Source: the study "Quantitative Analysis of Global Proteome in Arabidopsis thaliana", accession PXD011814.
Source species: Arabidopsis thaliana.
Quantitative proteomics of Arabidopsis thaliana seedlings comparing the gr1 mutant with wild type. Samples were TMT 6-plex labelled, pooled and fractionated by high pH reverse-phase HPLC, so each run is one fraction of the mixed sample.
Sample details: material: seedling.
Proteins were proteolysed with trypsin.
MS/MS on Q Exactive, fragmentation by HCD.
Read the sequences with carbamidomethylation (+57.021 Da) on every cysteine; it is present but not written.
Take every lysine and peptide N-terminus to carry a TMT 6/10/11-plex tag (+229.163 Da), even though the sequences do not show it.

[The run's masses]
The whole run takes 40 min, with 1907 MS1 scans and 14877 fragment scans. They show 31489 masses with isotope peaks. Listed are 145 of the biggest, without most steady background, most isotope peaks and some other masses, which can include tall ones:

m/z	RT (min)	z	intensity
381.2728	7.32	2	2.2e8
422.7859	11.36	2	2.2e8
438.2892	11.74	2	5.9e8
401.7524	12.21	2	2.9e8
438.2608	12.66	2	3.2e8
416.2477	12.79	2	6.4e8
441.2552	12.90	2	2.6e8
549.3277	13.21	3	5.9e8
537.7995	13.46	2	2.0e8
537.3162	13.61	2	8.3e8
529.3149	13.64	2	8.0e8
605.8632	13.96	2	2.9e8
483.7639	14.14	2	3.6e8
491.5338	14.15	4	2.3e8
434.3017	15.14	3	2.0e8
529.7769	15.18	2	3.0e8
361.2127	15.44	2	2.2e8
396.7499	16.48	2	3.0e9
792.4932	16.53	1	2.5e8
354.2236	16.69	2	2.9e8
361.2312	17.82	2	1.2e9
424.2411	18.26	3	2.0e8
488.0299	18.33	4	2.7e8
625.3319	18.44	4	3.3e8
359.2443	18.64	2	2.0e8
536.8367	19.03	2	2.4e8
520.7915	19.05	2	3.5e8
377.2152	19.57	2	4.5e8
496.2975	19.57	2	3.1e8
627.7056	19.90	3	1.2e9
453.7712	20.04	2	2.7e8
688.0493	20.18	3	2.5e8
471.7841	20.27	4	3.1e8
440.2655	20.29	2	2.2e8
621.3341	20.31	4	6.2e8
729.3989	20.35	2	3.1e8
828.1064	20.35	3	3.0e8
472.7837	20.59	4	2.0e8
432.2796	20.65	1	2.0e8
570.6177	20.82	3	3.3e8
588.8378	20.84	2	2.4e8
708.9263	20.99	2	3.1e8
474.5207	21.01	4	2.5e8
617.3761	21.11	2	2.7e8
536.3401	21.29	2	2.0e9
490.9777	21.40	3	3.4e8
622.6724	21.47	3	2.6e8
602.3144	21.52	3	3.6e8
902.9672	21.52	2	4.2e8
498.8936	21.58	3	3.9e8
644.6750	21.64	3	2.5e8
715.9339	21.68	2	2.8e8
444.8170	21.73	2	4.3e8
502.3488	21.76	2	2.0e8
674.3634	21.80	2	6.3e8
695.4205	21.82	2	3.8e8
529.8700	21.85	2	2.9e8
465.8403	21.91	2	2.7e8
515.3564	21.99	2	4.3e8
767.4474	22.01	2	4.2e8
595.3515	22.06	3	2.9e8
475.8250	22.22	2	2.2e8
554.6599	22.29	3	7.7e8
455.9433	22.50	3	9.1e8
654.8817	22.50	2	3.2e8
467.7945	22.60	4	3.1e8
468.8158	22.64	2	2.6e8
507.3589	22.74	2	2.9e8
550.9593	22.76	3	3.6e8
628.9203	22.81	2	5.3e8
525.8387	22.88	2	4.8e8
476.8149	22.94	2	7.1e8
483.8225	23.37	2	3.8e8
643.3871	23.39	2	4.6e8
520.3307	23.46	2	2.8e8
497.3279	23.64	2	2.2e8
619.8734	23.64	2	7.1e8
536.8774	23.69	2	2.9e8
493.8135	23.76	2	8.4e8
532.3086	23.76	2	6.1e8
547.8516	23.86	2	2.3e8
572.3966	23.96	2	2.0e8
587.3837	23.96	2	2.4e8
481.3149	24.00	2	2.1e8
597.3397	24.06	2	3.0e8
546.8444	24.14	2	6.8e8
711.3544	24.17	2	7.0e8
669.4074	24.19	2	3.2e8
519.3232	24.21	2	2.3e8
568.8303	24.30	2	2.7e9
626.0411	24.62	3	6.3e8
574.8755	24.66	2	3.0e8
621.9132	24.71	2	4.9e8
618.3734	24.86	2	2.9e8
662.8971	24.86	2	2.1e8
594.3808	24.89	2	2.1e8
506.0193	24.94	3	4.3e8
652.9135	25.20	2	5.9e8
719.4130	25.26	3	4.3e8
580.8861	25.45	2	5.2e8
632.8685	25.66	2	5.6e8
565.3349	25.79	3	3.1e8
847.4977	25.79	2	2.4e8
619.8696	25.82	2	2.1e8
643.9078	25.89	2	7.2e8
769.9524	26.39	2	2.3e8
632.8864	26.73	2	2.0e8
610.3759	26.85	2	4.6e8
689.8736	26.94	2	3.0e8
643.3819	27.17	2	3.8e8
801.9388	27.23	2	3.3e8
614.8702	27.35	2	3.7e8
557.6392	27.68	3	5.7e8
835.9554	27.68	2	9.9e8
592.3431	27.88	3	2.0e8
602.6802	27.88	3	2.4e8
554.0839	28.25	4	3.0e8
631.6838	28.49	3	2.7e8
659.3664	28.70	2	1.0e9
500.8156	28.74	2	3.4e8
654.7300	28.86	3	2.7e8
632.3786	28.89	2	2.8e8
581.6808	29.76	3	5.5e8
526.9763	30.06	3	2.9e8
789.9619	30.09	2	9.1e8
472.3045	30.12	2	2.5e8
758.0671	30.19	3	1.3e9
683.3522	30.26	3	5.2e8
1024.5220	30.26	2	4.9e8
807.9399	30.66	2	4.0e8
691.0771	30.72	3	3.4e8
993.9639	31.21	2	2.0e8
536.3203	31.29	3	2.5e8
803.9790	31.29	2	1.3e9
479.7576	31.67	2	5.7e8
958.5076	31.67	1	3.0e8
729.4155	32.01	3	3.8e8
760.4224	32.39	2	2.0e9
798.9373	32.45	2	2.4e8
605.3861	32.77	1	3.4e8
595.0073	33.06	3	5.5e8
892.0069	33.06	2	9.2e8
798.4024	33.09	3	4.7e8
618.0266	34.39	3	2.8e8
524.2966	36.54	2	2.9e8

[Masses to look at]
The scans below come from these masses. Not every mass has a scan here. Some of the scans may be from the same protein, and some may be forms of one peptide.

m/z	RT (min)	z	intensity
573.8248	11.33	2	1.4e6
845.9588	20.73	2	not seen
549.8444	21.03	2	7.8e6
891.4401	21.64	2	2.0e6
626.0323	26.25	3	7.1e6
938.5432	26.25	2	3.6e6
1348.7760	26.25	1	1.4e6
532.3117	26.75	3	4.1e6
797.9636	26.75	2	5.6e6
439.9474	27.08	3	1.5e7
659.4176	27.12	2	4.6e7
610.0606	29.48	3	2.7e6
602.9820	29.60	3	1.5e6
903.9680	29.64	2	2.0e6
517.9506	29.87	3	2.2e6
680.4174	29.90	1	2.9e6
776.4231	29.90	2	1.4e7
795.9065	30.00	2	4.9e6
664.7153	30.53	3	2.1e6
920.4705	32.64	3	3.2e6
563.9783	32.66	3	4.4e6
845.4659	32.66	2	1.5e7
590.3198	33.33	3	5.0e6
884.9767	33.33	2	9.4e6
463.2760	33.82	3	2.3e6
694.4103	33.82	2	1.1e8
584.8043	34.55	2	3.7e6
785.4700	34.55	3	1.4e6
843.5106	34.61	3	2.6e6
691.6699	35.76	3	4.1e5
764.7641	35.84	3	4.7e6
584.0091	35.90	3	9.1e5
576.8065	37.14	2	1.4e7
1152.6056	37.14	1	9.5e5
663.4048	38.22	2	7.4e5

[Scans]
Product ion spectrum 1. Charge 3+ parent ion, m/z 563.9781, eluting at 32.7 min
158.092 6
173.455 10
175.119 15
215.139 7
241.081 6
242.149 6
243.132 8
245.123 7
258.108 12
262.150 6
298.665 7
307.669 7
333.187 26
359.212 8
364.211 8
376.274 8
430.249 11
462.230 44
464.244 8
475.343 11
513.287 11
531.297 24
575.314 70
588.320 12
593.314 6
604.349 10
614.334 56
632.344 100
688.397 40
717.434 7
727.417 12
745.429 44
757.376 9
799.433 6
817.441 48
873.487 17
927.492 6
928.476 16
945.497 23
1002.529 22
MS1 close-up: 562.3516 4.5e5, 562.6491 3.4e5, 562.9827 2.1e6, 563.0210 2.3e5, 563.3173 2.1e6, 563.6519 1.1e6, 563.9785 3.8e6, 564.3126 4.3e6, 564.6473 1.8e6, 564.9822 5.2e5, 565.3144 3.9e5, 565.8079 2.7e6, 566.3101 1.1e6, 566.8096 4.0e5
Fragment annotation: 158.09: y(1)-NH3, 175.12: y(1), 215.14: internal-TL, 242.15: internal-LQ, 243.13: internal-EL, 245.12: y(2)-NH3, 258.11: internal-QE, 262.15: y(2), 333.19: y(3), 359.21: b(1), 430.25: b(2), 462.23: y(4), 464.24: y(8)-H2O++, 513.29: b(3)-H2O, 531.30: b(3), 575.31: y(5), 604.35: a(4), 614.33: b(4)-H2O, 632.34: b(4), 688.40: y(6), 717.43: a(5), 727.42: b(5)-H2O, 745.43: b(5), 799.43: y(7)-H2O, 817.44: y(7), 873.49: b(6), 927.49: y(8)-H2O, 928.48: y(8)-NH3, 945.50: y(8), 1002.53: b(7)
Top hit: EATTLQELLEASR
Reliability: near certain
Lower-ranked matches: -
Source protein: Outer membrane OMP85 family protein (F9F8.12, Q9SRL6)

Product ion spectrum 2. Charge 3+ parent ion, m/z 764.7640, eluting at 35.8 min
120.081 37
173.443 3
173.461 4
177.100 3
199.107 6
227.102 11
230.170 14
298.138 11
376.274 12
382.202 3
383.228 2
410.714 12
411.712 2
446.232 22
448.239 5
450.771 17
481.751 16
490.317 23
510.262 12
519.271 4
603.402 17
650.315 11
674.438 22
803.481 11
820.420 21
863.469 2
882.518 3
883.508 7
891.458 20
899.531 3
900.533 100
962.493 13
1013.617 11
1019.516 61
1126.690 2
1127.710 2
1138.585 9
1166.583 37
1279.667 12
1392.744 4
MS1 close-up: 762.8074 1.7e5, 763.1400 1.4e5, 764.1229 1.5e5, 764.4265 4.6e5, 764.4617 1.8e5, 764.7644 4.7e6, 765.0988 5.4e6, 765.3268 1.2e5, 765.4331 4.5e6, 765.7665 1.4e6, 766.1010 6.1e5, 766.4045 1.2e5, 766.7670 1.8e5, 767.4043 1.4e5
Fragment annotation: 120.08: imm. F, 199.11: internal-PE-CO, 227.10: internal-PE, 230.17: tag ion, 298.14: internal-PEA, 376.27: y(1), 448.24: b(1), 450.77: y(6)++, 490.32: y(2), 519.27: b(2), 603.40: y(3), 650.32: b(3), 674.44: y(4), 803.48: y(5), 820.42: b(5), 882.52: y(6)-H2O, 883.51: y(6)-NH3, 891.46: b(6), 900.53: y(6), 962.49: b(7), 1013.62: y(7), 1019.52: b(8), 1126.69: y(8), 1138.59: a(9), 1166.58: b(9), 1279.67: b(10), 1392.74: b(11)
Top hit: W[Dioxidation]AMLGAAGFIIPEALNK
Reliability: very likely
Lower-ranked matches: -
Source protein: Chlorophyll a-b binding protein CP26, chloroplastic (LHCB5, Q9XF89)

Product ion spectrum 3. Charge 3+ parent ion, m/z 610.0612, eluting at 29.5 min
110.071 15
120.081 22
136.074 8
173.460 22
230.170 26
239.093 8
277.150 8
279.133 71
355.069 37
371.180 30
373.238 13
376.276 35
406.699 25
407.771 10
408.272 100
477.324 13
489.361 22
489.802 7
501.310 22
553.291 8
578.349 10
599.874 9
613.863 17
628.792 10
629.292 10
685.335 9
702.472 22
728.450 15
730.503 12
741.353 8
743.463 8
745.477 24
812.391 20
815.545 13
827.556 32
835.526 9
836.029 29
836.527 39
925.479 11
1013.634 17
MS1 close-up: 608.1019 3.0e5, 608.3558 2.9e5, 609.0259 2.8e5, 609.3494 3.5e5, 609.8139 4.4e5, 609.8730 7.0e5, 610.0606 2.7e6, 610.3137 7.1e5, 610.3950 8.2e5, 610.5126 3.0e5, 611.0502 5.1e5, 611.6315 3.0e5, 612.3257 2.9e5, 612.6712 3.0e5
Fragment annotation: 230.17: tag ion, 376.28: y(1), 408.27: b(3)++, 489.36: y(2), 501.31: b(4)++, 578.35: b(6)++, 613.86: b(7)++, 730.50: y(5), 743.46: y(9)++, 815.55: b(3), 827.56: y(6), 1013.63: y(7)
Top hit: IKDWPGAILK
Reliability: near certain
Lower-ranked matches: -
Source protein: Leucine-rich repeat protein contains similarity to elicitor-inducible receptor EIR (Q9LUQ2)

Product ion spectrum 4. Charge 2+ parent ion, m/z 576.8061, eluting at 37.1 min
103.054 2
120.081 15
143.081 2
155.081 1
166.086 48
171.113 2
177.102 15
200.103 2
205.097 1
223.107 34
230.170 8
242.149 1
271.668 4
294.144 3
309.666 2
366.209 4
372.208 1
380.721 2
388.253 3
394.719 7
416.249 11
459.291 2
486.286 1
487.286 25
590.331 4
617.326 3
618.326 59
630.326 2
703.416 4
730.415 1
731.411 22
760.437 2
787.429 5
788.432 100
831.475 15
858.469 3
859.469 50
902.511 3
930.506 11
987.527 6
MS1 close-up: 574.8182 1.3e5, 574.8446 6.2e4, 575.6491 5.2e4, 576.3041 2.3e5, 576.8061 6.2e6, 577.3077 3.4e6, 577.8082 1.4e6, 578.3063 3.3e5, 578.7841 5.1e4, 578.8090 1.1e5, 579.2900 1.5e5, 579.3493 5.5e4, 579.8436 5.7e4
Fragment annotation: 120.08: imm. F, 143.08: internal-AA, 166.09: y(1), 171.11: internal-LG, 200.10: internal-GAA, 205.10: y(2)-H2O, 223.11: y(2), 230.17: tag ion, 242.15: internal-LGA, 294.14: y(3), 388.25: a(1), 416.25: b(1), 459.29: a(2), 487.29: b(2), 590.33: a(3), 618.33: b(3), 703.42: a(4), 731.41: b(4), 760.44: a(5), 788.43: b(5), 831.48: a(6), 859.47: b(6), 902.51: a(7), 930.51: b(7), 987.53: b(8)
Top hit: WAMLGAAGF
Reliability: near certain
Lower-ranked matches: -
Source protein: Chlorophyll a-b binding protein CP26, chloroplastic (LHCB5, Q9XF89)

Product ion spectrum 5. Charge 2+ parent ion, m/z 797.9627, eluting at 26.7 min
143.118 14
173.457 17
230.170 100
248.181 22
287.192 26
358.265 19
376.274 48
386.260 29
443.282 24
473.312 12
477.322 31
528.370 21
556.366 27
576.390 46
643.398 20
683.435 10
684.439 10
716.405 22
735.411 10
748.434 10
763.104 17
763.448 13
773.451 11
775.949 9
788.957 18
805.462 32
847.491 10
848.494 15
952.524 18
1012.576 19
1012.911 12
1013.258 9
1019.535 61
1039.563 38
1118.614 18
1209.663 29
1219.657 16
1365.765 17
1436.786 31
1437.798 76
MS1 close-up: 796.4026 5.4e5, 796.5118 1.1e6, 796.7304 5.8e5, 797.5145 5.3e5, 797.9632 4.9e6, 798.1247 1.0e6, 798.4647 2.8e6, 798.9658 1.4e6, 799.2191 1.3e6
Fragment annotation: 230.17: tag ion, 287.19: b(1), 358.27: a(2), 376.27: y(1), 386.26: b(2), 443.28: b(3), 477.32: y(2), 528.37: a(4), 556.37: b(4), 576.39: y(3), 643.40: b(5), 748.43: y(5), 788.96: prec-H2O++, 805.46: y(6), 847.49: b(7), 952.52: y(7), 1019.54: b(9), 1039.56: y(8), 1118.61: b(10), 1209.66: y(10), 1219.66: b(11)
Top hit: GVGLSFGGDVTK
Reliability: near certain
Lower-ranked matches: -
Source protein: Serine/threonine-protein phosphatase 5 (PAPP5, Q84XU2)

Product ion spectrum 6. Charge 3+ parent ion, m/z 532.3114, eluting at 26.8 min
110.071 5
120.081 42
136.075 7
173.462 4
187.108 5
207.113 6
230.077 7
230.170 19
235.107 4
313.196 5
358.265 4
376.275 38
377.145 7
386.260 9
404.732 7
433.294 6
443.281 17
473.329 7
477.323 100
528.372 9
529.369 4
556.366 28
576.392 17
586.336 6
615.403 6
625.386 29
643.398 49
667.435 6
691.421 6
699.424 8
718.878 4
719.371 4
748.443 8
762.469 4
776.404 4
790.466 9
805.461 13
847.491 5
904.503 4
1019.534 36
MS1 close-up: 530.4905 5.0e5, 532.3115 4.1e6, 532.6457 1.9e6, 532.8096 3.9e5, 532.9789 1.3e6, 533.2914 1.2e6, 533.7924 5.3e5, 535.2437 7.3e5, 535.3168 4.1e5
Same neutral mass as scan 5, at another charge and at about the same time. Recurring here: that scan's b(5), b(7), b(9), y(1), y(2), y(3), y(5) and y(6).
Fragment annotation: 120.08: imm. F, 207.11: internal-SF-CO, 230.08: internal-GGD, 230.17: tag ion, 235.11: internal-SF, 358.27: a(2), 376.28: y(1), 377.15: internal-FGGD, 386.26: b(2), 443.28: b(3), 477.32: y(2), 528.37: a(4), 556.37: b(4), 576.39: y(3), 615.40: a(5), 625.39: b(5)-H2O, 643.40: b(5), 691.42: y(4), 748.44: y(5), 762.47: a(6), 790.47: b(6), 805.46: y(6), 847.49: b(7), 904.50: b(8), 1019.53: b(9)
Top hit: GVGLSFGGDVTK
Reliability: near certain
Lower-ranked matches: -
Source protein: Serine/threonine-protein phosphatase 5 (PAPP5, Q84XU2)

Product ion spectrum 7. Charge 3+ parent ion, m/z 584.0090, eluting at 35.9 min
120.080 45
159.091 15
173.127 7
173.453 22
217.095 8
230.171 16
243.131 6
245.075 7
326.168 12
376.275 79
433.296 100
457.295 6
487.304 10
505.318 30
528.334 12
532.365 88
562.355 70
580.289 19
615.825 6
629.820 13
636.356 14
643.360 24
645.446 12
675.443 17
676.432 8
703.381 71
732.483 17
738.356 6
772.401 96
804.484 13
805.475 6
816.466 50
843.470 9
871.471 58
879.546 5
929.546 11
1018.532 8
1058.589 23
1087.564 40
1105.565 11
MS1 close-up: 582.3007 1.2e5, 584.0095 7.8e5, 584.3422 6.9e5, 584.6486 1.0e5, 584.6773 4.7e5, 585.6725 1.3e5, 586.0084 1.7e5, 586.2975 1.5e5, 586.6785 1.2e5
Fragment annotation: 120.08: imm. F, 230.17: tag ion, 245.08: internal-DE, 376.28: y(1), 433.30: y(2), 457.30: b(2), 528.33: b(3), 532.37: y(3), 643.36: b(4), 645.45: y(4), 732.48: y(5), 772.40: b(5), 843.47: a(6), 871.47: b(6), 879.55: y(6), 1018.53: b(7), 1087.56: b(8)-H2O, 1105.57: b(8)
Top hit: NLADEVFSIVGK
Reliability: near certain
Lower-ranked matches: -
Source protein: Citrate synthase 3, peroxisomal (CSY3, Q9SJH7)

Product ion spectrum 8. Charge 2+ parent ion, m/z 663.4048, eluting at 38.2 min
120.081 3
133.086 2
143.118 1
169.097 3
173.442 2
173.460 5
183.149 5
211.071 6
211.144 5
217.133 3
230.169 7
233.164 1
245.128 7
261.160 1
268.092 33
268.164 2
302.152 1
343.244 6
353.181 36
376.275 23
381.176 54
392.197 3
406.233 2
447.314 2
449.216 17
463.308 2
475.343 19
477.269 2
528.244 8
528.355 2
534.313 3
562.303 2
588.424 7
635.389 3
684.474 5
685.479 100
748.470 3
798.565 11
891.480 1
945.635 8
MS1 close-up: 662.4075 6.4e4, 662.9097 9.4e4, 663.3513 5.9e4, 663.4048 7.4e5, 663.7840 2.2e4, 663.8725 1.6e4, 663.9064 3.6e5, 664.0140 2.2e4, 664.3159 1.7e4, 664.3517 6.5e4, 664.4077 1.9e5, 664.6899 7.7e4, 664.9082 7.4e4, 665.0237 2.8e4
Fragment annotation: none made
Top hit: no confident match

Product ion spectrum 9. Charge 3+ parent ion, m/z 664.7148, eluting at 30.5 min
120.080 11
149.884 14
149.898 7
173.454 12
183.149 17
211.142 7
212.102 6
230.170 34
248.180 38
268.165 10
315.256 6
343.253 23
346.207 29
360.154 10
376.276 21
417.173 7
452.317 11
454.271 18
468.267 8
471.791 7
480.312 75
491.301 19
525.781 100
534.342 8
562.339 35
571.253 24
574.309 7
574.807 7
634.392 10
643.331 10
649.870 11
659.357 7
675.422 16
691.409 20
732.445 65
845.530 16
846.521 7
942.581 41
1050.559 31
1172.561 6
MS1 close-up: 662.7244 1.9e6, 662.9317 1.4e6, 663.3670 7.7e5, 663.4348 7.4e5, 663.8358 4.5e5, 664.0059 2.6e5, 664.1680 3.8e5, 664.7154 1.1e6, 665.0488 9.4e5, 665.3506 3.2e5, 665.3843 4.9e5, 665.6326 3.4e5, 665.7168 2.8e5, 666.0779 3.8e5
Fragment annotation: 120.08: imm. F, 183.15: internal-PL-CO, 211.14: internal-PL, 212.10: internal-PGG, 230.17: tag ion, 268.17: internal-PLG, 315.26: a(1), 343.25: b(1), 346.21: b(5)++, 360.15: internal-PFD, 417.17: internal-GPFD, 452.32: a(2), 468.27: b(7)++, 471.79: y(7)++, 480.31: b(2), 491.30: y(2), 525.78: b(8)++, 562.34: y(3), 571.25: internal-PGGPFD, 574.31: b(9)++, 574.81: b(9)++ 13C, 634.39: b(4), 659.36: b(11)++, 675.42: y(4), 691.41: b(5), 732.45: y(5), 845.53: y(6), 942.58: y(7), 1050.56: b(8)
Top hit: LHPGGPFDPLGLAKD
Reliability: near certain
Lower-ranked matches: -
Source protein: Chlorophyll a-b binding protein CP26, chloroplastic (LHCB5, Q9XF89)

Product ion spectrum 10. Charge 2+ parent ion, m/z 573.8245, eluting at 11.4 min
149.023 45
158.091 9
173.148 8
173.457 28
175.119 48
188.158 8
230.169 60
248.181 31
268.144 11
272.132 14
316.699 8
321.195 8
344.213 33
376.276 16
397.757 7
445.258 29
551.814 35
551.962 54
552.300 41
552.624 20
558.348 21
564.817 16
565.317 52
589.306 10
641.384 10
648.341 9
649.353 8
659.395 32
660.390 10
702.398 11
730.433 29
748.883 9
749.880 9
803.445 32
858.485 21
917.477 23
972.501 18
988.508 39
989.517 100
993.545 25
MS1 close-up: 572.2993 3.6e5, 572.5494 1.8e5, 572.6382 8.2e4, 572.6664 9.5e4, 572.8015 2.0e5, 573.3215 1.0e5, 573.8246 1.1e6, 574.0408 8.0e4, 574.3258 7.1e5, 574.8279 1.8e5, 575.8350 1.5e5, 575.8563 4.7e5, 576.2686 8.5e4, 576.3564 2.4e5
Fragment annotation: 158.09: y(1)-NH3, 175.12: y(1), 230.17: tag ion, 272.13: y(2)-NH3, 344.21: b(1), 445.26: b(2), 558.35: b(3), 564.82: prec-H2O++, 565.32: prec-NH3++, 589.31: y(5), 641.38: b(4)-H2O, 659.40: b(4), 702.40: y(6), 730.43: b(5), 803.45: y(7), 858.49: b(6)
Top hit: NTITAQNR
Reliability: near certain
Lower-ranked matches: -
Source protein: Probable pectinesterase/pectinesterase inhibitor 34 (PME34, Q9M3B0)

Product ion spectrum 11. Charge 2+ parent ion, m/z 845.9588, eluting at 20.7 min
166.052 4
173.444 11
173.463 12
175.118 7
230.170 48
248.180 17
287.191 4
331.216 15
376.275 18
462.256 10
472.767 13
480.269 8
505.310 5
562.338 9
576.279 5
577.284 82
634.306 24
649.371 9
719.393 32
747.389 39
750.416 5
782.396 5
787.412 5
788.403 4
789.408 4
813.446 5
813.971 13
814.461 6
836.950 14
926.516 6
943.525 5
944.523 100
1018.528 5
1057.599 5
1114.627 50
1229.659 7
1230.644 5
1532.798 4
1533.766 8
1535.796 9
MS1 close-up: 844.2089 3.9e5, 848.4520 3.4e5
Fragment annotation: 230.17: tag ion, 331.22: b(1), 376.28: y(1), 462.26: b(2), 472.77: y(7)++, 562.34: y(3), 577.28: b(3), 634.31: b(4), 649.37: y(4), 719.39: a(5), 747.39: b(5), 750.42: y(5), 836.95: prec-H2O++, 926.52: y(7)-H2O, 944.52: y(7), 1057.60: y(8), 1114.63: y(9), 1229.66: y(10)
Top hit: TMN[Deamidated]GLPPTSGEK
Reliability: near certain
Lower-ranked matches: -
Source protein: Protein POST-ILLUMINATION CHLOROPHYLL FLUORESCENCE INCREASE, chloroplastic (PIFI, Q9LVZ5)

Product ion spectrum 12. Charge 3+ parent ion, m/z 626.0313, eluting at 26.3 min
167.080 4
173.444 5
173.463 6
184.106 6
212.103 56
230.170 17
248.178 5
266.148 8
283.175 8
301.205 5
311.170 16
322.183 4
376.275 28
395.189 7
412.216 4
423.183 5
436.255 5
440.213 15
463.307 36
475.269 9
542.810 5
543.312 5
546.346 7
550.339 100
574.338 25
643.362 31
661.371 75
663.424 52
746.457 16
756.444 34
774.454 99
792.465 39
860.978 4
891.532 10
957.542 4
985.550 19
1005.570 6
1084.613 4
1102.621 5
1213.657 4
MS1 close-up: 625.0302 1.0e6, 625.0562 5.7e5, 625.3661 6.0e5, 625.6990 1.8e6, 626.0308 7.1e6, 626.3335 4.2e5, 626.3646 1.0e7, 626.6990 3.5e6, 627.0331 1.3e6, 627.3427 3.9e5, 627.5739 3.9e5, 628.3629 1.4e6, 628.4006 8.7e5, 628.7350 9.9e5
Fragment annotation: 184.11: internal-PN-CO, 212.10: internal-PN, 230.17: tag ion, 301.21: b(1), 311.17: internal-PNV, 376.28: y(1), 412.22: internal-SLPN, 440.21: internal-PNVE, 463.31: y(2), 475.27: b(3), 542.81: y(8)-H2O++, 543.31: y(8)-H2O++ 13C, 546.35: a(4), 550.34: y(3), 574.34: b(4), 643.36: b(5)-H2O, 661.37: b(5), 663.42: y(4), 746.46: a(6), 756.44: b(6)-H2O, 774.45: b(6), 792.47: y(5), 891.53: y(6), 985.55: b(8), 1005.57: y(7), 1084.61: b(9), 1102.62: y(8), 1213.66: b(10)
Top hit: ASSVSLPNVEISSK
Reliability: near certain
Lower-ranked matches: -
Source protein: Serine hydroxymethyltransferase 3, chloroplastic (SHM3, Q94JQ3)

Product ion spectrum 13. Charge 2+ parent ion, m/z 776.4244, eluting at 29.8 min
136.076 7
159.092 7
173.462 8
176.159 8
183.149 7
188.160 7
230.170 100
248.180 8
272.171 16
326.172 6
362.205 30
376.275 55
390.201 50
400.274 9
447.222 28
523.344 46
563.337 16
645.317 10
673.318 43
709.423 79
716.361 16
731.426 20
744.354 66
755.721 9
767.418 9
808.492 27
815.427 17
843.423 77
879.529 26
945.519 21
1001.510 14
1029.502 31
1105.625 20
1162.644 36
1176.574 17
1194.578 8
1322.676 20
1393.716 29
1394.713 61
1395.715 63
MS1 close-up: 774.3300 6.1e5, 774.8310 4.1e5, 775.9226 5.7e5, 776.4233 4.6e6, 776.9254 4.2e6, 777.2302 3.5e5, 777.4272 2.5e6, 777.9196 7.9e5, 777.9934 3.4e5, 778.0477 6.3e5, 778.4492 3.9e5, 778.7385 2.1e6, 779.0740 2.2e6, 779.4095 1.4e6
Fragment annotation: 159.09: imm. W, 230.17: tag ion, 362.21: a(1), 376.28: y(1), 390.20: b(1), 447.22: b(2), 523.34: y(2), 673.32: b(4), 709.42: y(3), 716.36: a(5), 744.35: b(5), 767.42: prec-H2O++, 808.49: y(4), 815.43: a(6), 843.42: b(6), 879.53: y(5), 1001.51: a(7), 1029.50: b(7), 1105.63: y(7), 1162.64: y(8), 1176.57: b(8)
Top hit: CGPEAVWFK
Reliability: near certain
Lower-ranked matches: -
Source protein: Chlorophyll a-b binding protein CP26, chloroplastic (LHCB5, Q9XF89)

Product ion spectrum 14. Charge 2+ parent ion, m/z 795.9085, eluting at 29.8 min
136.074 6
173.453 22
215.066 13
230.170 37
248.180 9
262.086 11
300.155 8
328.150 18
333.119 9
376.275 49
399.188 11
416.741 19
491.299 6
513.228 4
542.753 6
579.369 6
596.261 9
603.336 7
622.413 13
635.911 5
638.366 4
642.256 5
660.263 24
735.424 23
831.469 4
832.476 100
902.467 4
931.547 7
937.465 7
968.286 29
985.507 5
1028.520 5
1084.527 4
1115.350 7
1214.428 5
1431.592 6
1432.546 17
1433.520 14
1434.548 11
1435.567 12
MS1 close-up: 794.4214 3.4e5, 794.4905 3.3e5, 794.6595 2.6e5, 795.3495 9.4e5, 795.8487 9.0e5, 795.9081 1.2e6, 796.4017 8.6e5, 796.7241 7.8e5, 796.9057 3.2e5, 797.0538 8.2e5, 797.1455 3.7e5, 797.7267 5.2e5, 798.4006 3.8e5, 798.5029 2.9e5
Fragment annotation: none made
Top hit: unassigned

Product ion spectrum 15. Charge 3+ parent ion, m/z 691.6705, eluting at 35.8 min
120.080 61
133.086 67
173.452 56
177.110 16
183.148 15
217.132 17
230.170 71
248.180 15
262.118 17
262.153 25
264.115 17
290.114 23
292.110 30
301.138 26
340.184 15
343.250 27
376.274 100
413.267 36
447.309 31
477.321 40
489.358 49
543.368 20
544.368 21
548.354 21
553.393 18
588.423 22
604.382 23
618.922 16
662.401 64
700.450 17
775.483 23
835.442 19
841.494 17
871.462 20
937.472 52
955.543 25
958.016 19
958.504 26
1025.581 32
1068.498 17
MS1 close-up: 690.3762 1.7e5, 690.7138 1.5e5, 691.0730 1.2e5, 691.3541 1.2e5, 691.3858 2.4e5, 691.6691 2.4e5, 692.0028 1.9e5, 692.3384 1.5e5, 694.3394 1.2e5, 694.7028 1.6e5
Fragment annotation: none made
Top hit: no reliable match

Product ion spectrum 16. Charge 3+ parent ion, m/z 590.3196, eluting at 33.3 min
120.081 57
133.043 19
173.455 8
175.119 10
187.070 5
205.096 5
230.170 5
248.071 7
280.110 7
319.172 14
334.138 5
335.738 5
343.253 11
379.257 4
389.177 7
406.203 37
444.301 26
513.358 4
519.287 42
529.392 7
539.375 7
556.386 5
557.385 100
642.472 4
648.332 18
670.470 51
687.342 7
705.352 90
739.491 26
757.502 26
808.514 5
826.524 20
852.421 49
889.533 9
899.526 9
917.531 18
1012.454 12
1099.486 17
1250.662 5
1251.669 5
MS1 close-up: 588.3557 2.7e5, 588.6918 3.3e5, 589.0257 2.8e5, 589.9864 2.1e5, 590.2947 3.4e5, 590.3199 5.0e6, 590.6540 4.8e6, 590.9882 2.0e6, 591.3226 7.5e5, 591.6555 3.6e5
Fragment annotation: 120.08: imm. F, 133.04: imm. C(cam), 175.12: y(1), 187.07: internal-GE, 205.10: internal-FG, 230.17: tag ion, 248.07: internal-SC, 319.17: y(3), 334.14: internal-FGE, 343.25: b(1), 389.18: y(4)-NH3, 406.20: y(4), 444.30: b(2), 519.29: y(5), 529.39: a(3), 539.38: b(3)-H2O, 557.39: b(3), 642.47: a(4), 648.33: y(6), 670.47: b(4), 687.34: y(7)-H2O, 705.35: y(7), 739.49: b(5)-H2O, 757.50: b(5), 852.42: y(8), 889.53: a(6), 899.53: b(6)-H2O, 917.53: b(6), 1012.45: y(9), 1099.49: y(10), 1250.66: b(9), 1251.67: b(9) 13C
Top hit: ITLISCFGEISGSR
Reliability: near certain
Lower-ranked matches: -
Source protein: ATP synthase protein YMF19 (YMF19, P93303)

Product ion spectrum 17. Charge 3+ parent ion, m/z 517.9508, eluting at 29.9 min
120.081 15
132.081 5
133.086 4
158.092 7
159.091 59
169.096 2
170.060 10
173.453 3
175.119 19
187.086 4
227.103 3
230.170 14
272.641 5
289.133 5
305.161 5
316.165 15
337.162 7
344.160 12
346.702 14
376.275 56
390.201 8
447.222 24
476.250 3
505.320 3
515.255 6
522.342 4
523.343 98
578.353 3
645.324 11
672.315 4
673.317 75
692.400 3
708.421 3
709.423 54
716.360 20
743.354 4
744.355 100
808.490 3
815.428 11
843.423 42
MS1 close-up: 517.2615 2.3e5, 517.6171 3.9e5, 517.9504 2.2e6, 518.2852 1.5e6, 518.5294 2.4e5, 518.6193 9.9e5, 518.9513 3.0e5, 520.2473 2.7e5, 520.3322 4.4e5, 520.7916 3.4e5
The same neutral mass as scan 13, at another charge and at about the same time. The peaks in common include scan 13's b(2), b(4), b(5), b(6), y(1), y(2), y(3) and y(4).
Fragment annotation: 120.08: imm. F, 159.09: imm. W, 227.10: internal-PE, 230.17: tag ion, 346.70: y(3)-NH3++, 376.28: y(1), 390.20: b(1), 447.22: b(2), 523.34: y(2), 645.32: a(4), 673.32: b(4), 692.40: y(3)-NH3, 709.42: y(3), 716.36: a(5), 744.36: b(5), 808.49: y(4), 815.43: a(6), 843.42: b(6)
Top hit: CGPEAVWFK
Reliability: near certain
Lower-ranked matches: -
Source protein: Chlorophyll a-b binding protein CP26, chloroplastic (LHCB5, Q9XF89)

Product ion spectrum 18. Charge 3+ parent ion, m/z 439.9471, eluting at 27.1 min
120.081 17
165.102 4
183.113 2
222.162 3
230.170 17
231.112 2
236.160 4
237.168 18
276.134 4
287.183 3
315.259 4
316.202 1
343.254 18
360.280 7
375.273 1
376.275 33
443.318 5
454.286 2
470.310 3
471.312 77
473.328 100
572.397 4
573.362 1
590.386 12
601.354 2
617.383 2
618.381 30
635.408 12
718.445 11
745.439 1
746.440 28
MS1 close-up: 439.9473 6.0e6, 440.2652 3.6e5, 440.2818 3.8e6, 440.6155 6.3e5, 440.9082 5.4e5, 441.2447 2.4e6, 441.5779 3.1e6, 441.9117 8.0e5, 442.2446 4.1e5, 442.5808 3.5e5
Fragment annotation: 120.08: imm. F, 230.17: tag ion, 237.17: y(2)++, 276.13: internal-QF, 315.26: a(1), 343.25: b(1), 376.28: y(1), 443.32: a(2), 454.29: b(2)-NH3, 471.31: b(2), 473.33: y(2), 572.40: y(3), 590.39: a(3), 601.35: b(3)-NH3, 618.38: b(3), 718.45: a(4), 746.44: b(4)
Top hit: LQFQVPK
Reliability: near certain
Lower-ranked matches: -
Source protein: Protein POST-ILLUMINATION CHLOROPHYLL FLUORESCENCE INCREASE, chloroplastic (PIFI, Q9LVZ5)

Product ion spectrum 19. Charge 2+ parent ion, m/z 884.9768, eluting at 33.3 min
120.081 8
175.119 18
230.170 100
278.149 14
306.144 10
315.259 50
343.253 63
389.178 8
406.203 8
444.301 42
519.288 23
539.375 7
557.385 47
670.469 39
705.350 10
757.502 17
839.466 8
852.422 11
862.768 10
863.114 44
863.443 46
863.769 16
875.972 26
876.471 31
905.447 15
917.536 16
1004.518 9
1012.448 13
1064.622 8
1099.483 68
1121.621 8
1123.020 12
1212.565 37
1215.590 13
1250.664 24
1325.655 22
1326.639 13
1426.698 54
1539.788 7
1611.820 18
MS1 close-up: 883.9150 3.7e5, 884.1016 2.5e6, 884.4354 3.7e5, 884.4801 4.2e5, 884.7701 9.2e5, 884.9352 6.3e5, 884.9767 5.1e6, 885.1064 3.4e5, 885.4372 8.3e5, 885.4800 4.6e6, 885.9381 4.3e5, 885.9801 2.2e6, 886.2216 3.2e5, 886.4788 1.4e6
The same neutral mass as scan 16, at another charge and at about the same time. Shared peaks include that scan's b(9), y(1), y(4), y(5), y(7), y(8), y(9) and y(10).
Fragment annotation: 120.08: imm. F, 175.12: y(1), 230.17: tag ion, 315.26: a(1), 343.25: b(1), 389.18: y(4)-NH3, 406.20: y(4), 444.30: b(2), 519.29: y(5), 539.38: b(3)-H2O, 557.39: b(3), 670.47: b(4), 705.35: y(7), 757.50: b(5), 852.42: y(8), 875.97: prec-H2O++, 876.47: prec-H2O++ 13C, 917.54: b(6), 1012.45: y(9), 1099.48: y(10), 1121.62: b(8), 1212.57: y(11), 1250.66: b(9), 1325.66: y(12), 1426.70: y(13)
Top hit: ITLISCFGEISGSR
Reliability: near certain
Lower-ranked matches: -
Source protein: ATP synthase protein YMF19 (YMF19, P93303)

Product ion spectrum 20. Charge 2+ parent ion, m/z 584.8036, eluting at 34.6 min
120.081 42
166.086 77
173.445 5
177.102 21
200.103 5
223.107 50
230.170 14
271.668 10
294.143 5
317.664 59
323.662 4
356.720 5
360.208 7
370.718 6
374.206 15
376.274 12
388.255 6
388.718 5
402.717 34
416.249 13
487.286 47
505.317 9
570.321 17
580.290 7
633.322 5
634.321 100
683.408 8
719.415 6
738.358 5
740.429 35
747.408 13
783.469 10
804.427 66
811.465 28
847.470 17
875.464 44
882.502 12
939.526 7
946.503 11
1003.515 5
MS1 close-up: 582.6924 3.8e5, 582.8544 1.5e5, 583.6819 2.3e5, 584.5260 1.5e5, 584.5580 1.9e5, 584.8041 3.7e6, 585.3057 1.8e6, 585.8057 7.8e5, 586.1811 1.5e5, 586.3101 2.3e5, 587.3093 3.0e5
Against scan 4, the neutral mass is about 15.99 Da heavier. Recurring here: scan 4's b(1), b(2), y(1), y(2) and y(3). Shifted by that mass: scan 4's b(3) to 634.32, b(4) to 747.41, b(5) to 804.43, b(6) to 875.46, b(7) to 946.50.
Fragment annotation: 120.08: imm. F, 166.09: y(1), 200.10: internal-GAA, 223.11: y(2), 230.17: tag ion, 294.14: y(3), 388.26: a(1), 416.25: b(1), 487.29: b(2), 570.32: b(3)-CH4SO, 634.32: b(3), 683.41: b(4)-CH4SO, 719.42: a(4), 740.43: b(5)-CH4SO, 747.41: b(4), 804.43: b(5), 811.47: b(6)-CH4SO, 847.47: a(6), 875.46: b(6), 882.50: b(7)-CH4SO, 939.53: b(8)-CH4SO, 946.50: b(7), 1003.52: b(8)
Top hit: WAM[Oxidation]LGAAGF
Reliability: near certain
Lower-ranked matches: -
Source protein: Chlorophyll a-b binding protein CP26, chloroplastic (LHCB5, Q9XF89)

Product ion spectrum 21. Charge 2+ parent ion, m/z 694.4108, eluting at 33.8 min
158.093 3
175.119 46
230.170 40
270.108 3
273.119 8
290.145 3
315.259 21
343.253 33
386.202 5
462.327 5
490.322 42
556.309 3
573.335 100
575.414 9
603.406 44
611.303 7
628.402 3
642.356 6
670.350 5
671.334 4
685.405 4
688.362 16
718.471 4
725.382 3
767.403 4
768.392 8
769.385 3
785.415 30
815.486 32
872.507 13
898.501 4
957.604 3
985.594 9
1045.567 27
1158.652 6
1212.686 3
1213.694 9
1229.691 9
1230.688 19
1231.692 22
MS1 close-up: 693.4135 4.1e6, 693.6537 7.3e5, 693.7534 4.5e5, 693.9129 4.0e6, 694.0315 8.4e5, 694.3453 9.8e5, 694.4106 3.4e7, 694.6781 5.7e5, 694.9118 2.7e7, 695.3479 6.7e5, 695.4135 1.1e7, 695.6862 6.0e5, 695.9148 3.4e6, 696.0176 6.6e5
Fragment annotation: 158.09: y(1)-NH3, 175.12: y(1), 230.17: tag ion, 270.11: internal-PDG, 273.12: y(2)-NH3, 290.15: y(2), 315.26: a(1), 343.25: b(1), 386.20: y(3)-NH3, 462.33: a(2), 490.32: b(2), 556.31: y(5)-NH3, 573.34: y(5), 575.41: a(3), 603.41: b(3), 611.30: internal-PDGLLD, 670.35: y(6)-H2O, 671.33: y(6)-NH3, 685.41: prec-H2O++, 688.36: y(6), 767.40: y(7)-H2O, 768.39: y(7)-NH3, 785.42: y(7), 815.49: b(5), 872.51: b(6), 898.50: y(8), 985.59: b(7), 1045.57: y(9), 1213.69: b(9)
Top hit: IFLPDGLLDR
Reliability: near certain
Lower-ranked matches: -
Source protein: Chlorophyll a-b binding protein CP26, chloroplastic (LHCB5, Q9XF89)

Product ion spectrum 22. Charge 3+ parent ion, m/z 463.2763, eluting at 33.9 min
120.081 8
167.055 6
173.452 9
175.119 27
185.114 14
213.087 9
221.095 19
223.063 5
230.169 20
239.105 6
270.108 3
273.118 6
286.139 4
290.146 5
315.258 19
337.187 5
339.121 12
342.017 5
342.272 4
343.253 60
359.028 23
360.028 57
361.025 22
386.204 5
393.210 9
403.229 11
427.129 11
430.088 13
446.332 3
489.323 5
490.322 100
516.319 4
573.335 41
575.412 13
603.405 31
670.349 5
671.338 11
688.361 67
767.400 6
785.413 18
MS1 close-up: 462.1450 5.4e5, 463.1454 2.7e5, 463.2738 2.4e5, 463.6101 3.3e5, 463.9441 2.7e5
Same neutral mass as scan 21, at another charge and at about the same time. The peaks in common include that scan's b(1), b(2), b(3), y(1), y(2), y(5), y(6) and y(7).
Fragment annotation: 120.08: imm. F, 175.12: y(1), 213.09: internal-PD, 230.17: tag ion, 270.11: internal-PDG, 273.12: y(2)-NH3, 286.14: internal-DGL, 290.15: y(2), 315.26: a(1), 343.25: b(1), 386.20: y(3)-NH3, 393.21: y(7)++, 403.23: y(3), 490.32: b(2), 573.34: y(5), 575.41: a(3), 603.41: b(3), 670.35: y(6)-H2O, 671.34: y(6)-NH3, 688.36: y(6), 767.40: y(7)-H2O, 785.41: y(7)
Top hit: IFLPDGLLDR
Reliability: near certain
Lower-ranked matches: -
Source protein: Chlorophyll a-b binding protein CP26, chloroplastic (LHCB5, Q9XF89)

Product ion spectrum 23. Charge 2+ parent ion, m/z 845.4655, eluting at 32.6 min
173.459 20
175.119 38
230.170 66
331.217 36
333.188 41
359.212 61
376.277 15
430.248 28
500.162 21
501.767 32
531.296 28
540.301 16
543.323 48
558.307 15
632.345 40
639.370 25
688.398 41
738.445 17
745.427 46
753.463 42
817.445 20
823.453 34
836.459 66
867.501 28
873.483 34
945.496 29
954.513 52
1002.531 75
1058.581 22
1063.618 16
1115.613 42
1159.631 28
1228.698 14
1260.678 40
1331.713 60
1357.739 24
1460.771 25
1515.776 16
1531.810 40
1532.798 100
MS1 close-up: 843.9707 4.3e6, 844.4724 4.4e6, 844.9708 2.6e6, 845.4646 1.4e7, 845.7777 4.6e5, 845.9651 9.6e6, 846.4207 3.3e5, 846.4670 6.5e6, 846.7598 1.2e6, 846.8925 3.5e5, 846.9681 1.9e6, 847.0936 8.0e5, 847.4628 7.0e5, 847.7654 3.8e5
Same neutral mass as scan 1, in a different charge state and at about the same time. Shared peaks include that scan's b(5), b(6), b(7), y(1), y(3), y(6), y(7) and y(8).
Fragment annotation: 175.12: y(1), 230.17: tag ion, 331.22: a(1), 333.19: y(3), 359.21: b(1), 430.25: b(2), 531.30: b(3), 632.35: b(4), 688.40: y(6), 745.43: b(5), 817.45: y(7), 836.46: prec-H2O++, 873.48: b(6), 945.50: y(8), 1002.53: b(7), 1058.58: y(9), 1115.61: b(8), 1159.63: y(10), 1228.70: b(9), 1260.68: y(11), 1331.71: y(12), 1357.74: b(10)
Top hit: EATTLQELLEASR
Reliability: near certain
Lower-ranked matches: -
Source protein: Outer membrane OMP85 family protein (F9F8.12, Q9SRL6)

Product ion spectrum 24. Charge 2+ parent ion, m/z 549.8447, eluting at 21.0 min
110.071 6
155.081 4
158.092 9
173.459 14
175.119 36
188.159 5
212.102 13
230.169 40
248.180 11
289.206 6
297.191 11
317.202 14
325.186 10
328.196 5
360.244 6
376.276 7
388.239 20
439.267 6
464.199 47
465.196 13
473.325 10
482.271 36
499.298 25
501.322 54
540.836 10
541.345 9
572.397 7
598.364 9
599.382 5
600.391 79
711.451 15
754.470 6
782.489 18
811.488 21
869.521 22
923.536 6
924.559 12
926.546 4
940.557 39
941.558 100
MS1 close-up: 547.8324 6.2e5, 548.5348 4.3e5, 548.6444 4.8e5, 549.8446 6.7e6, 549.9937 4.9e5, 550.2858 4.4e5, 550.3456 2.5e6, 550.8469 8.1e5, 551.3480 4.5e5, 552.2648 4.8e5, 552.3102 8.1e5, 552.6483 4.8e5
Fragment annotation: 155.08: internal-PG, 158.09: y(1)-NH3, 175.12: y(1), 212.10: internal-PGG, 230.17: tag ion, 289.21: a(1), 317.20: b(1), 325.19: internal-PGGI, 328.20: y(3)-NH3, 360.24: a(2), 388.24: b(2), 473.33: a(3), 482.27: y(5)-NH3, 499.30: y(5), 501.32: b(3), 540.84: prec-H2O++, 572.40: a(4), 598.36: y(6), 600.39: b(4), 711.45: y(7), 754.47: b(6), 782.49: y(8), 811.49: b(7)
Top hit: SALVPGGIR
Reliability: near certain
Lower-ranked matches: -
Source protein: Serine hydroxymethyltransferase 3, chloroplastic (SHM3, Q94JQ3)

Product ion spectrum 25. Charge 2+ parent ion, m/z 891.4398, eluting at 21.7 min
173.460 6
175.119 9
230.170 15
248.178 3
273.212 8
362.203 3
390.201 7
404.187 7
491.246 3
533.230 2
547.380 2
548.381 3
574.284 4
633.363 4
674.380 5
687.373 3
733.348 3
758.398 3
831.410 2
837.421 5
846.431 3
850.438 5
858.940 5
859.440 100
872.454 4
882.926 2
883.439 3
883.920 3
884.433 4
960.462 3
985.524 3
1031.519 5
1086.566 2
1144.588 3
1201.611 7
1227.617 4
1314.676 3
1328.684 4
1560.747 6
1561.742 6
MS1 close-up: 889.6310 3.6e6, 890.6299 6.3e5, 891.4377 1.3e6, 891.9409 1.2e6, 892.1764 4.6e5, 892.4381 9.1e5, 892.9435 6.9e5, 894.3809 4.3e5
Fragment annotation: 175.12: y(1), 230.17: tag ion, 362.20: a(1), 390.20: b(1), 404.19: y(4), 491.25: b(2), 533.23: y(5), 574.28: b(3)-CH4SO, 687.37: b(4)-CH4SO, 733.35: y(7), 846.43: y(8), 859.44: prec-CH4SO++, 872.45: b(6)-CH4SO, 882.93: prec-NH3++, 960.46: y(9), 1031.52: y(10), 1144.59: y(11), 1328.68: y(13)-CH4SO
Top hit: CTM[Oxidation]IANLTVEGGDR
Reliability: near certain
Lower-ranked matches: -
Source protein: Protein POST-ILLUMINATION CHLOROPHYLL FLUORESCENCE INCREASE, chloroplastic (PIFI, Q9LVZ5)

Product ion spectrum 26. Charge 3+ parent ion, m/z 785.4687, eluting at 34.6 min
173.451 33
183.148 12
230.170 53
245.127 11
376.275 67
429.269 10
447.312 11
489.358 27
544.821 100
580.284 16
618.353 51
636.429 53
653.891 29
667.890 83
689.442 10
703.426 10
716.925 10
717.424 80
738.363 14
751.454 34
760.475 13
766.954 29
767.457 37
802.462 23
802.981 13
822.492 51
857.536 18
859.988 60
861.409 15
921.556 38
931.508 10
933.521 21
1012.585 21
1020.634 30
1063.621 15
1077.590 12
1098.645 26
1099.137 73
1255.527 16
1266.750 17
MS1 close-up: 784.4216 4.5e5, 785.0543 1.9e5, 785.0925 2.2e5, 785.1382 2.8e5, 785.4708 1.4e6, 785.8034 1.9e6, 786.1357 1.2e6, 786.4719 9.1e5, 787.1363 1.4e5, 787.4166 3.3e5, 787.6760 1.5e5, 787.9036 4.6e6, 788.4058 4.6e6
Fragment annotation: 230.17: tag ion, 376.28: y(1), 489.36: y(2), 544.82: b(6)++, 618.35: b(7)++, 636.43: y(3), 667.89: b(8)++, 717.42: b(9)++, 751.45: y(4), 766.95: b(10)++, 767.46: b(10)++ 13C, 822.49: y(5), 859.99: b(12)++, 921.56: y(6), 933.52: b(13)++, 1020.63: y(7), 1266.75: y(9)
Top hit: GLSEKDFVVVADFIK
Reliability: near certain
Lower-ranked matches: -
Source protein: Serine hydroxymethyltransferase 3, chloroplastic (SHM3, Q94JQ3)

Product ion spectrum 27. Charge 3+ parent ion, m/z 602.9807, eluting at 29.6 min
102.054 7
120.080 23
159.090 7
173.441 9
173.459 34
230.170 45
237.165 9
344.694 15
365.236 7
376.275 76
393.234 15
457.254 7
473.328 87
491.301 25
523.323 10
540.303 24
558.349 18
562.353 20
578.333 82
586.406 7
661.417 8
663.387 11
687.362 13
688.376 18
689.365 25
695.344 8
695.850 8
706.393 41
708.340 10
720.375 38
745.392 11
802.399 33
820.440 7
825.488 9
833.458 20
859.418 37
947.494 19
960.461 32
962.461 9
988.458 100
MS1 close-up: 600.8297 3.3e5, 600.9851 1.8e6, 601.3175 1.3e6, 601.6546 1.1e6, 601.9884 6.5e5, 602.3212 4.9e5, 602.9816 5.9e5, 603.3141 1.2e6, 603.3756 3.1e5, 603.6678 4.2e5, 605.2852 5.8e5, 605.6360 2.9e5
Fragment annotation: 102.05: imm. E, 120.08: imm. F, 230.17: tag ion, 344.69: y(4)-H2O++, 365.24: a(1), 376.28: y(1), 393.23: b(1), 491.30: y(2), 540.30: b(2), 578.33: y(3), 687.36: b(3), 688.38: y(4)-H2O, 689.37: y(4)-NH3, 706.39: y(4), 802.40: b(4), 859.42: b(5), 960.46: a(6), 988.46: b(6)
Top hit: YFFDGEIQSDK
Reliability: near certain
Lower-ranked matches: -
Source protein: Protein disulfide isomerase-like 1-4 (PDIL1-4, Q9FF55)

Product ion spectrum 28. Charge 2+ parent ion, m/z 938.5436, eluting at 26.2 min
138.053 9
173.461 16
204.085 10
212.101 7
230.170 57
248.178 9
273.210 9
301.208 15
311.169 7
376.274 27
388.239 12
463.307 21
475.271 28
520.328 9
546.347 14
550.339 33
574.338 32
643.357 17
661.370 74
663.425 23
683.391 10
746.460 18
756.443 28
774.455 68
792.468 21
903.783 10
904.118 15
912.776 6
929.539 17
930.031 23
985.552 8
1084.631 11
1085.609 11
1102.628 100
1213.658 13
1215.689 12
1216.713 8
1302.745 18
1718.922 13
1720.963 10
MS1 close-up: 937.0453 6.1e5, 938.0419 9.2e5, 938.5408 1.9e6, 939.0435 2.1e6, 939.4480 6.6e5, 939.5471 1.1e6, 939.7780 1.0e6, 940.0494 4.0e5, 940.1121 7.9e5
Same neutral mass as scan 12, at another charge and at about the same time. Recurring here: that scan's b(8), b(10), y(1), y(2), y(3), y(4), y(5) and y(8).
Fragment annotation: 212.10: internal-PN, 230.17: tag ion, 273.21: a(1), 301.21: b(1), 311.17: internal-PNV, 376.27: y(1), 388.24: b(2), 463.31: y(2), 475.27: b(3), 546.35: a(4), 550.34: y(3), 574.34: b(4), 643.36: b(5)-H2O, 661.37: b(5), 663.43: y(4), 746.46: a(6), 756.44: b(6)-H2O, 774.46: b(6), 792.47: y(5), 929.54: prec-H2O++, 930.03: prec-NH3++, 985.55: b(8), 1085.61: y(8)-NH3, 1102.63: y(8), 1213.66: b(10), 1302.75: y(10)
Top hit: ASSVSLPNVEISSK
Reliability: near certain
Lower-ranked matches: -
Source protein: Serine hydroxymethyltransferase 3, chloroplastic (SHM3, Q94JQ3)

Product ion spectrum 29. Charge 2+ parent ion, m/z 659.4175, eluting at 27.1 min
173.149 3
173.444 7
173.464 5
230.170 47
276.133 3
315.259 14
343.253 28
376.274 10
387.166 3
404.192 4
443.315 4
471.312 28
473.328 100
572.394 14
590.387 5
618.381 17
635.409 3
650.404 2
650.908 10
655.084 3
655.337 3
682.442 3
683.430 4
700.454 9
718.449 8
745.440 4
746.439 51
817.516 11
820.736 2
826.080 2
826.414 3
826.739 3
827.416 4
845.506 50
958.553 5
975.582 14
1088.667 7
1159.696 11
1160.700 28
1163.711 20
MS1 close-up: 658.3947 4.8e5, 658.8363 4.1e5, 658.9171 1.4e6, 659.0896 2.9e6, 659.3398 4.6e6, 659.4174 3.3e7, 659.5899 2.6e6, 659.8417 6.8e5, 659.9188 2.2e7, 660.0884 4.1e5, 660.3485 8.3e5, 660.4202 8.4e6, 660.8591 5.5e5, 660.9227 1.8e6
The same neutral mass as scan 18, in a different charge state and at about the same time. The peaks in common include scan 18's b(1), b(2), b(3), b(4), y(1), y(2) and y(3).
Fragment annotation: 230.17: tag ion, 276.13: internal-QF, 315.26: a(1), 343.25: b(1), 376.27: y(1), 404.19: internal-QFQ, 443.32: a(2), 471.31: b(2), 473.33: y(2), 572.39: y(3), 590.39: a(3), 618.38: b(3), 650.91: prec-NH3++, 682.44: y(4)-H2O, 683.43: y(4)-NH3, 700.45: y(4), 746.44: b(4), 817.52: a(5), 845.51: b(5), 958.55: y(6)-NH3, 975.58: y(6)
Top hit: LQFQVPK
Reliability: near certain
Lower-ranked matches: -
Source protein: Protein POST-ILLUMINATION CHLOROPHYLL FLUORESCENCE INCREASE, chloroplastic (PIFI, Q9LVZ5)

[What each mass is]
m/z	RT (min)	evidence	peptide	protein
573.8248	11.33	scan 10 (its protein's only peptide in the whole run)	NTITAQNR	PME34 (rests on one peptide)
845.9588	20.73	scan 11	TMN[Deamidated]GLPPTSGEK	PIFI
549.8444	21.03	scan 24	SALVPGGIR	SHM3
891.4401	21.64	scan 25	CTM[Oxidation]IANLTVEGGDR	PIFI
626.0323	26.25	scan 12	ASSVSLPNVEISSK	SHM3
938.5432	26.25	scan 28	ASSVSLPNVEISSK	SHM3
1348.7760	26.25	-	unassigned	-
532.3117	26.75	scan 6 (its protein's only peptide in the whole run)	GVGLSFGGDVTK	PAPP5 (rests on one peptide)
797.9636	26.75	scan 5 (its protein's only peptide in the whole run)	GVGLSFGGDVTK	PAPP5 (rests on one peptide)
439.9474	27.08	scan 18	LQFQVPK	PIFI
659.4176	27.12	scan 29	LQFQVPK	PIFI
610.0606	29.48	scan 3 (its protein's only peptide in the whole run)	IKDWPGAILK	Leucine-rich repeat protein contains similarity to elicitor-inducible receptor EIR (Q9LUQ2) (rests on one peptide)
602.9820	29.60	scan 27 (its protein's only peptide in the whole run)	YFFDGEIQSDK	PDIL1-4 (rests on one peptide)
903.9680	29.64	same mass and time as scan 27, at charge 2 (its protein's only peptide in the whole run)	YFFDGEIQSDK	PDIL1-4 (rests on one peptide)
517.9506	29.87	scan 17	CGPEAVWFK	LHCB5
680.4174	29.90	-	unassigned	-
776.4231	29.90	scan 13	CGPEAVWFK	LHCB5
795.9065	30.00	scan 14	unassigned	-
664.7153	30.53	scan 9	LHPGGPFDPLGLAKD	LHCB5
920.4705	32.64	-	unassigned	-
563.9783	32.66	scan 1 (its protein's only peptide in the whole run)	EATTLQELLEASR	F9F8.12 (rests on one peptide)
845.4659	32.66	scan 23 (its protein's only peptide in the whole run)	EATTLQELLEASR	F9F8.12 (rests on one peptide)
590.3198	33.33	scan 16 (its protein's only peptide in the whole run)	ITLISCFGEISGSR	YMF19 (rests on one peptide)
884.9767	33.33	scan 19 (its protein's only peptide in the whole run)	ITLISCFGEISGSR	YMF19 (rests on one peptide)
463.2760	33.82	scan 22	IFLPDGLLDR	LHCB5
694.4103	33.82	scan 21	IFLPDGLLDR	LHCB5
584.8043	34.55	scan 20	WAM[Oxidation]LGAAGF	LHCB5
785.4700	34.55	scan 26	GLSEKDFVVVADFIK	SHM3
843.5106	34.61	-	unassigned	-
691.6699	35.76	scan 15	unassigned	-
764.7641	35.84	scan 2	W[Dioxidation]AMLGAAGFIIPEALNK	LHCB5
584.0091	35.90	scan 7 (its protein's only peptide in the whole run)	NLADEVFSIVGK	CSY3 (rests on one peptide)
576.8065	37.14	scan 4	WAMLGAAGF	LHCB5
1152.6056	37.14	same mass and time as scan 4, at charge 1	WAMLGAAGF	LHCB5
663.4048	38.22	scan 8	unassigned	-

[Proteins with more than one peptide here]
- Scans 2, 4, 9, 13, 17, 20, 21 and 22: 5 peptides of Chlorophyll a-b binding protein CP26, chloroplastic (LHCB5, Q9XF89). These scans cover residues 69-78, 120-136, 141-149 and 200-214 of its 280 residues.
- Scans 11, 18, 25 and 29: 3 peptides of Protein POST-ILLUMINATION CHLOROPHYLL FLUORESCENCE INCREASE, chloroplastic (PIFI, Q9LVZ5). These scans cover residues 81-92, 173-179 and 218-231 of its 268 residues.
- Scans 12, 24, 26 and 28: 3 peptides of Serine hydroxymethyltransferase 3, chloroplastic (SHM3, Q94JQ3). These scans cover residues 61-74, 442-450 and 460-474 of its 529 residues.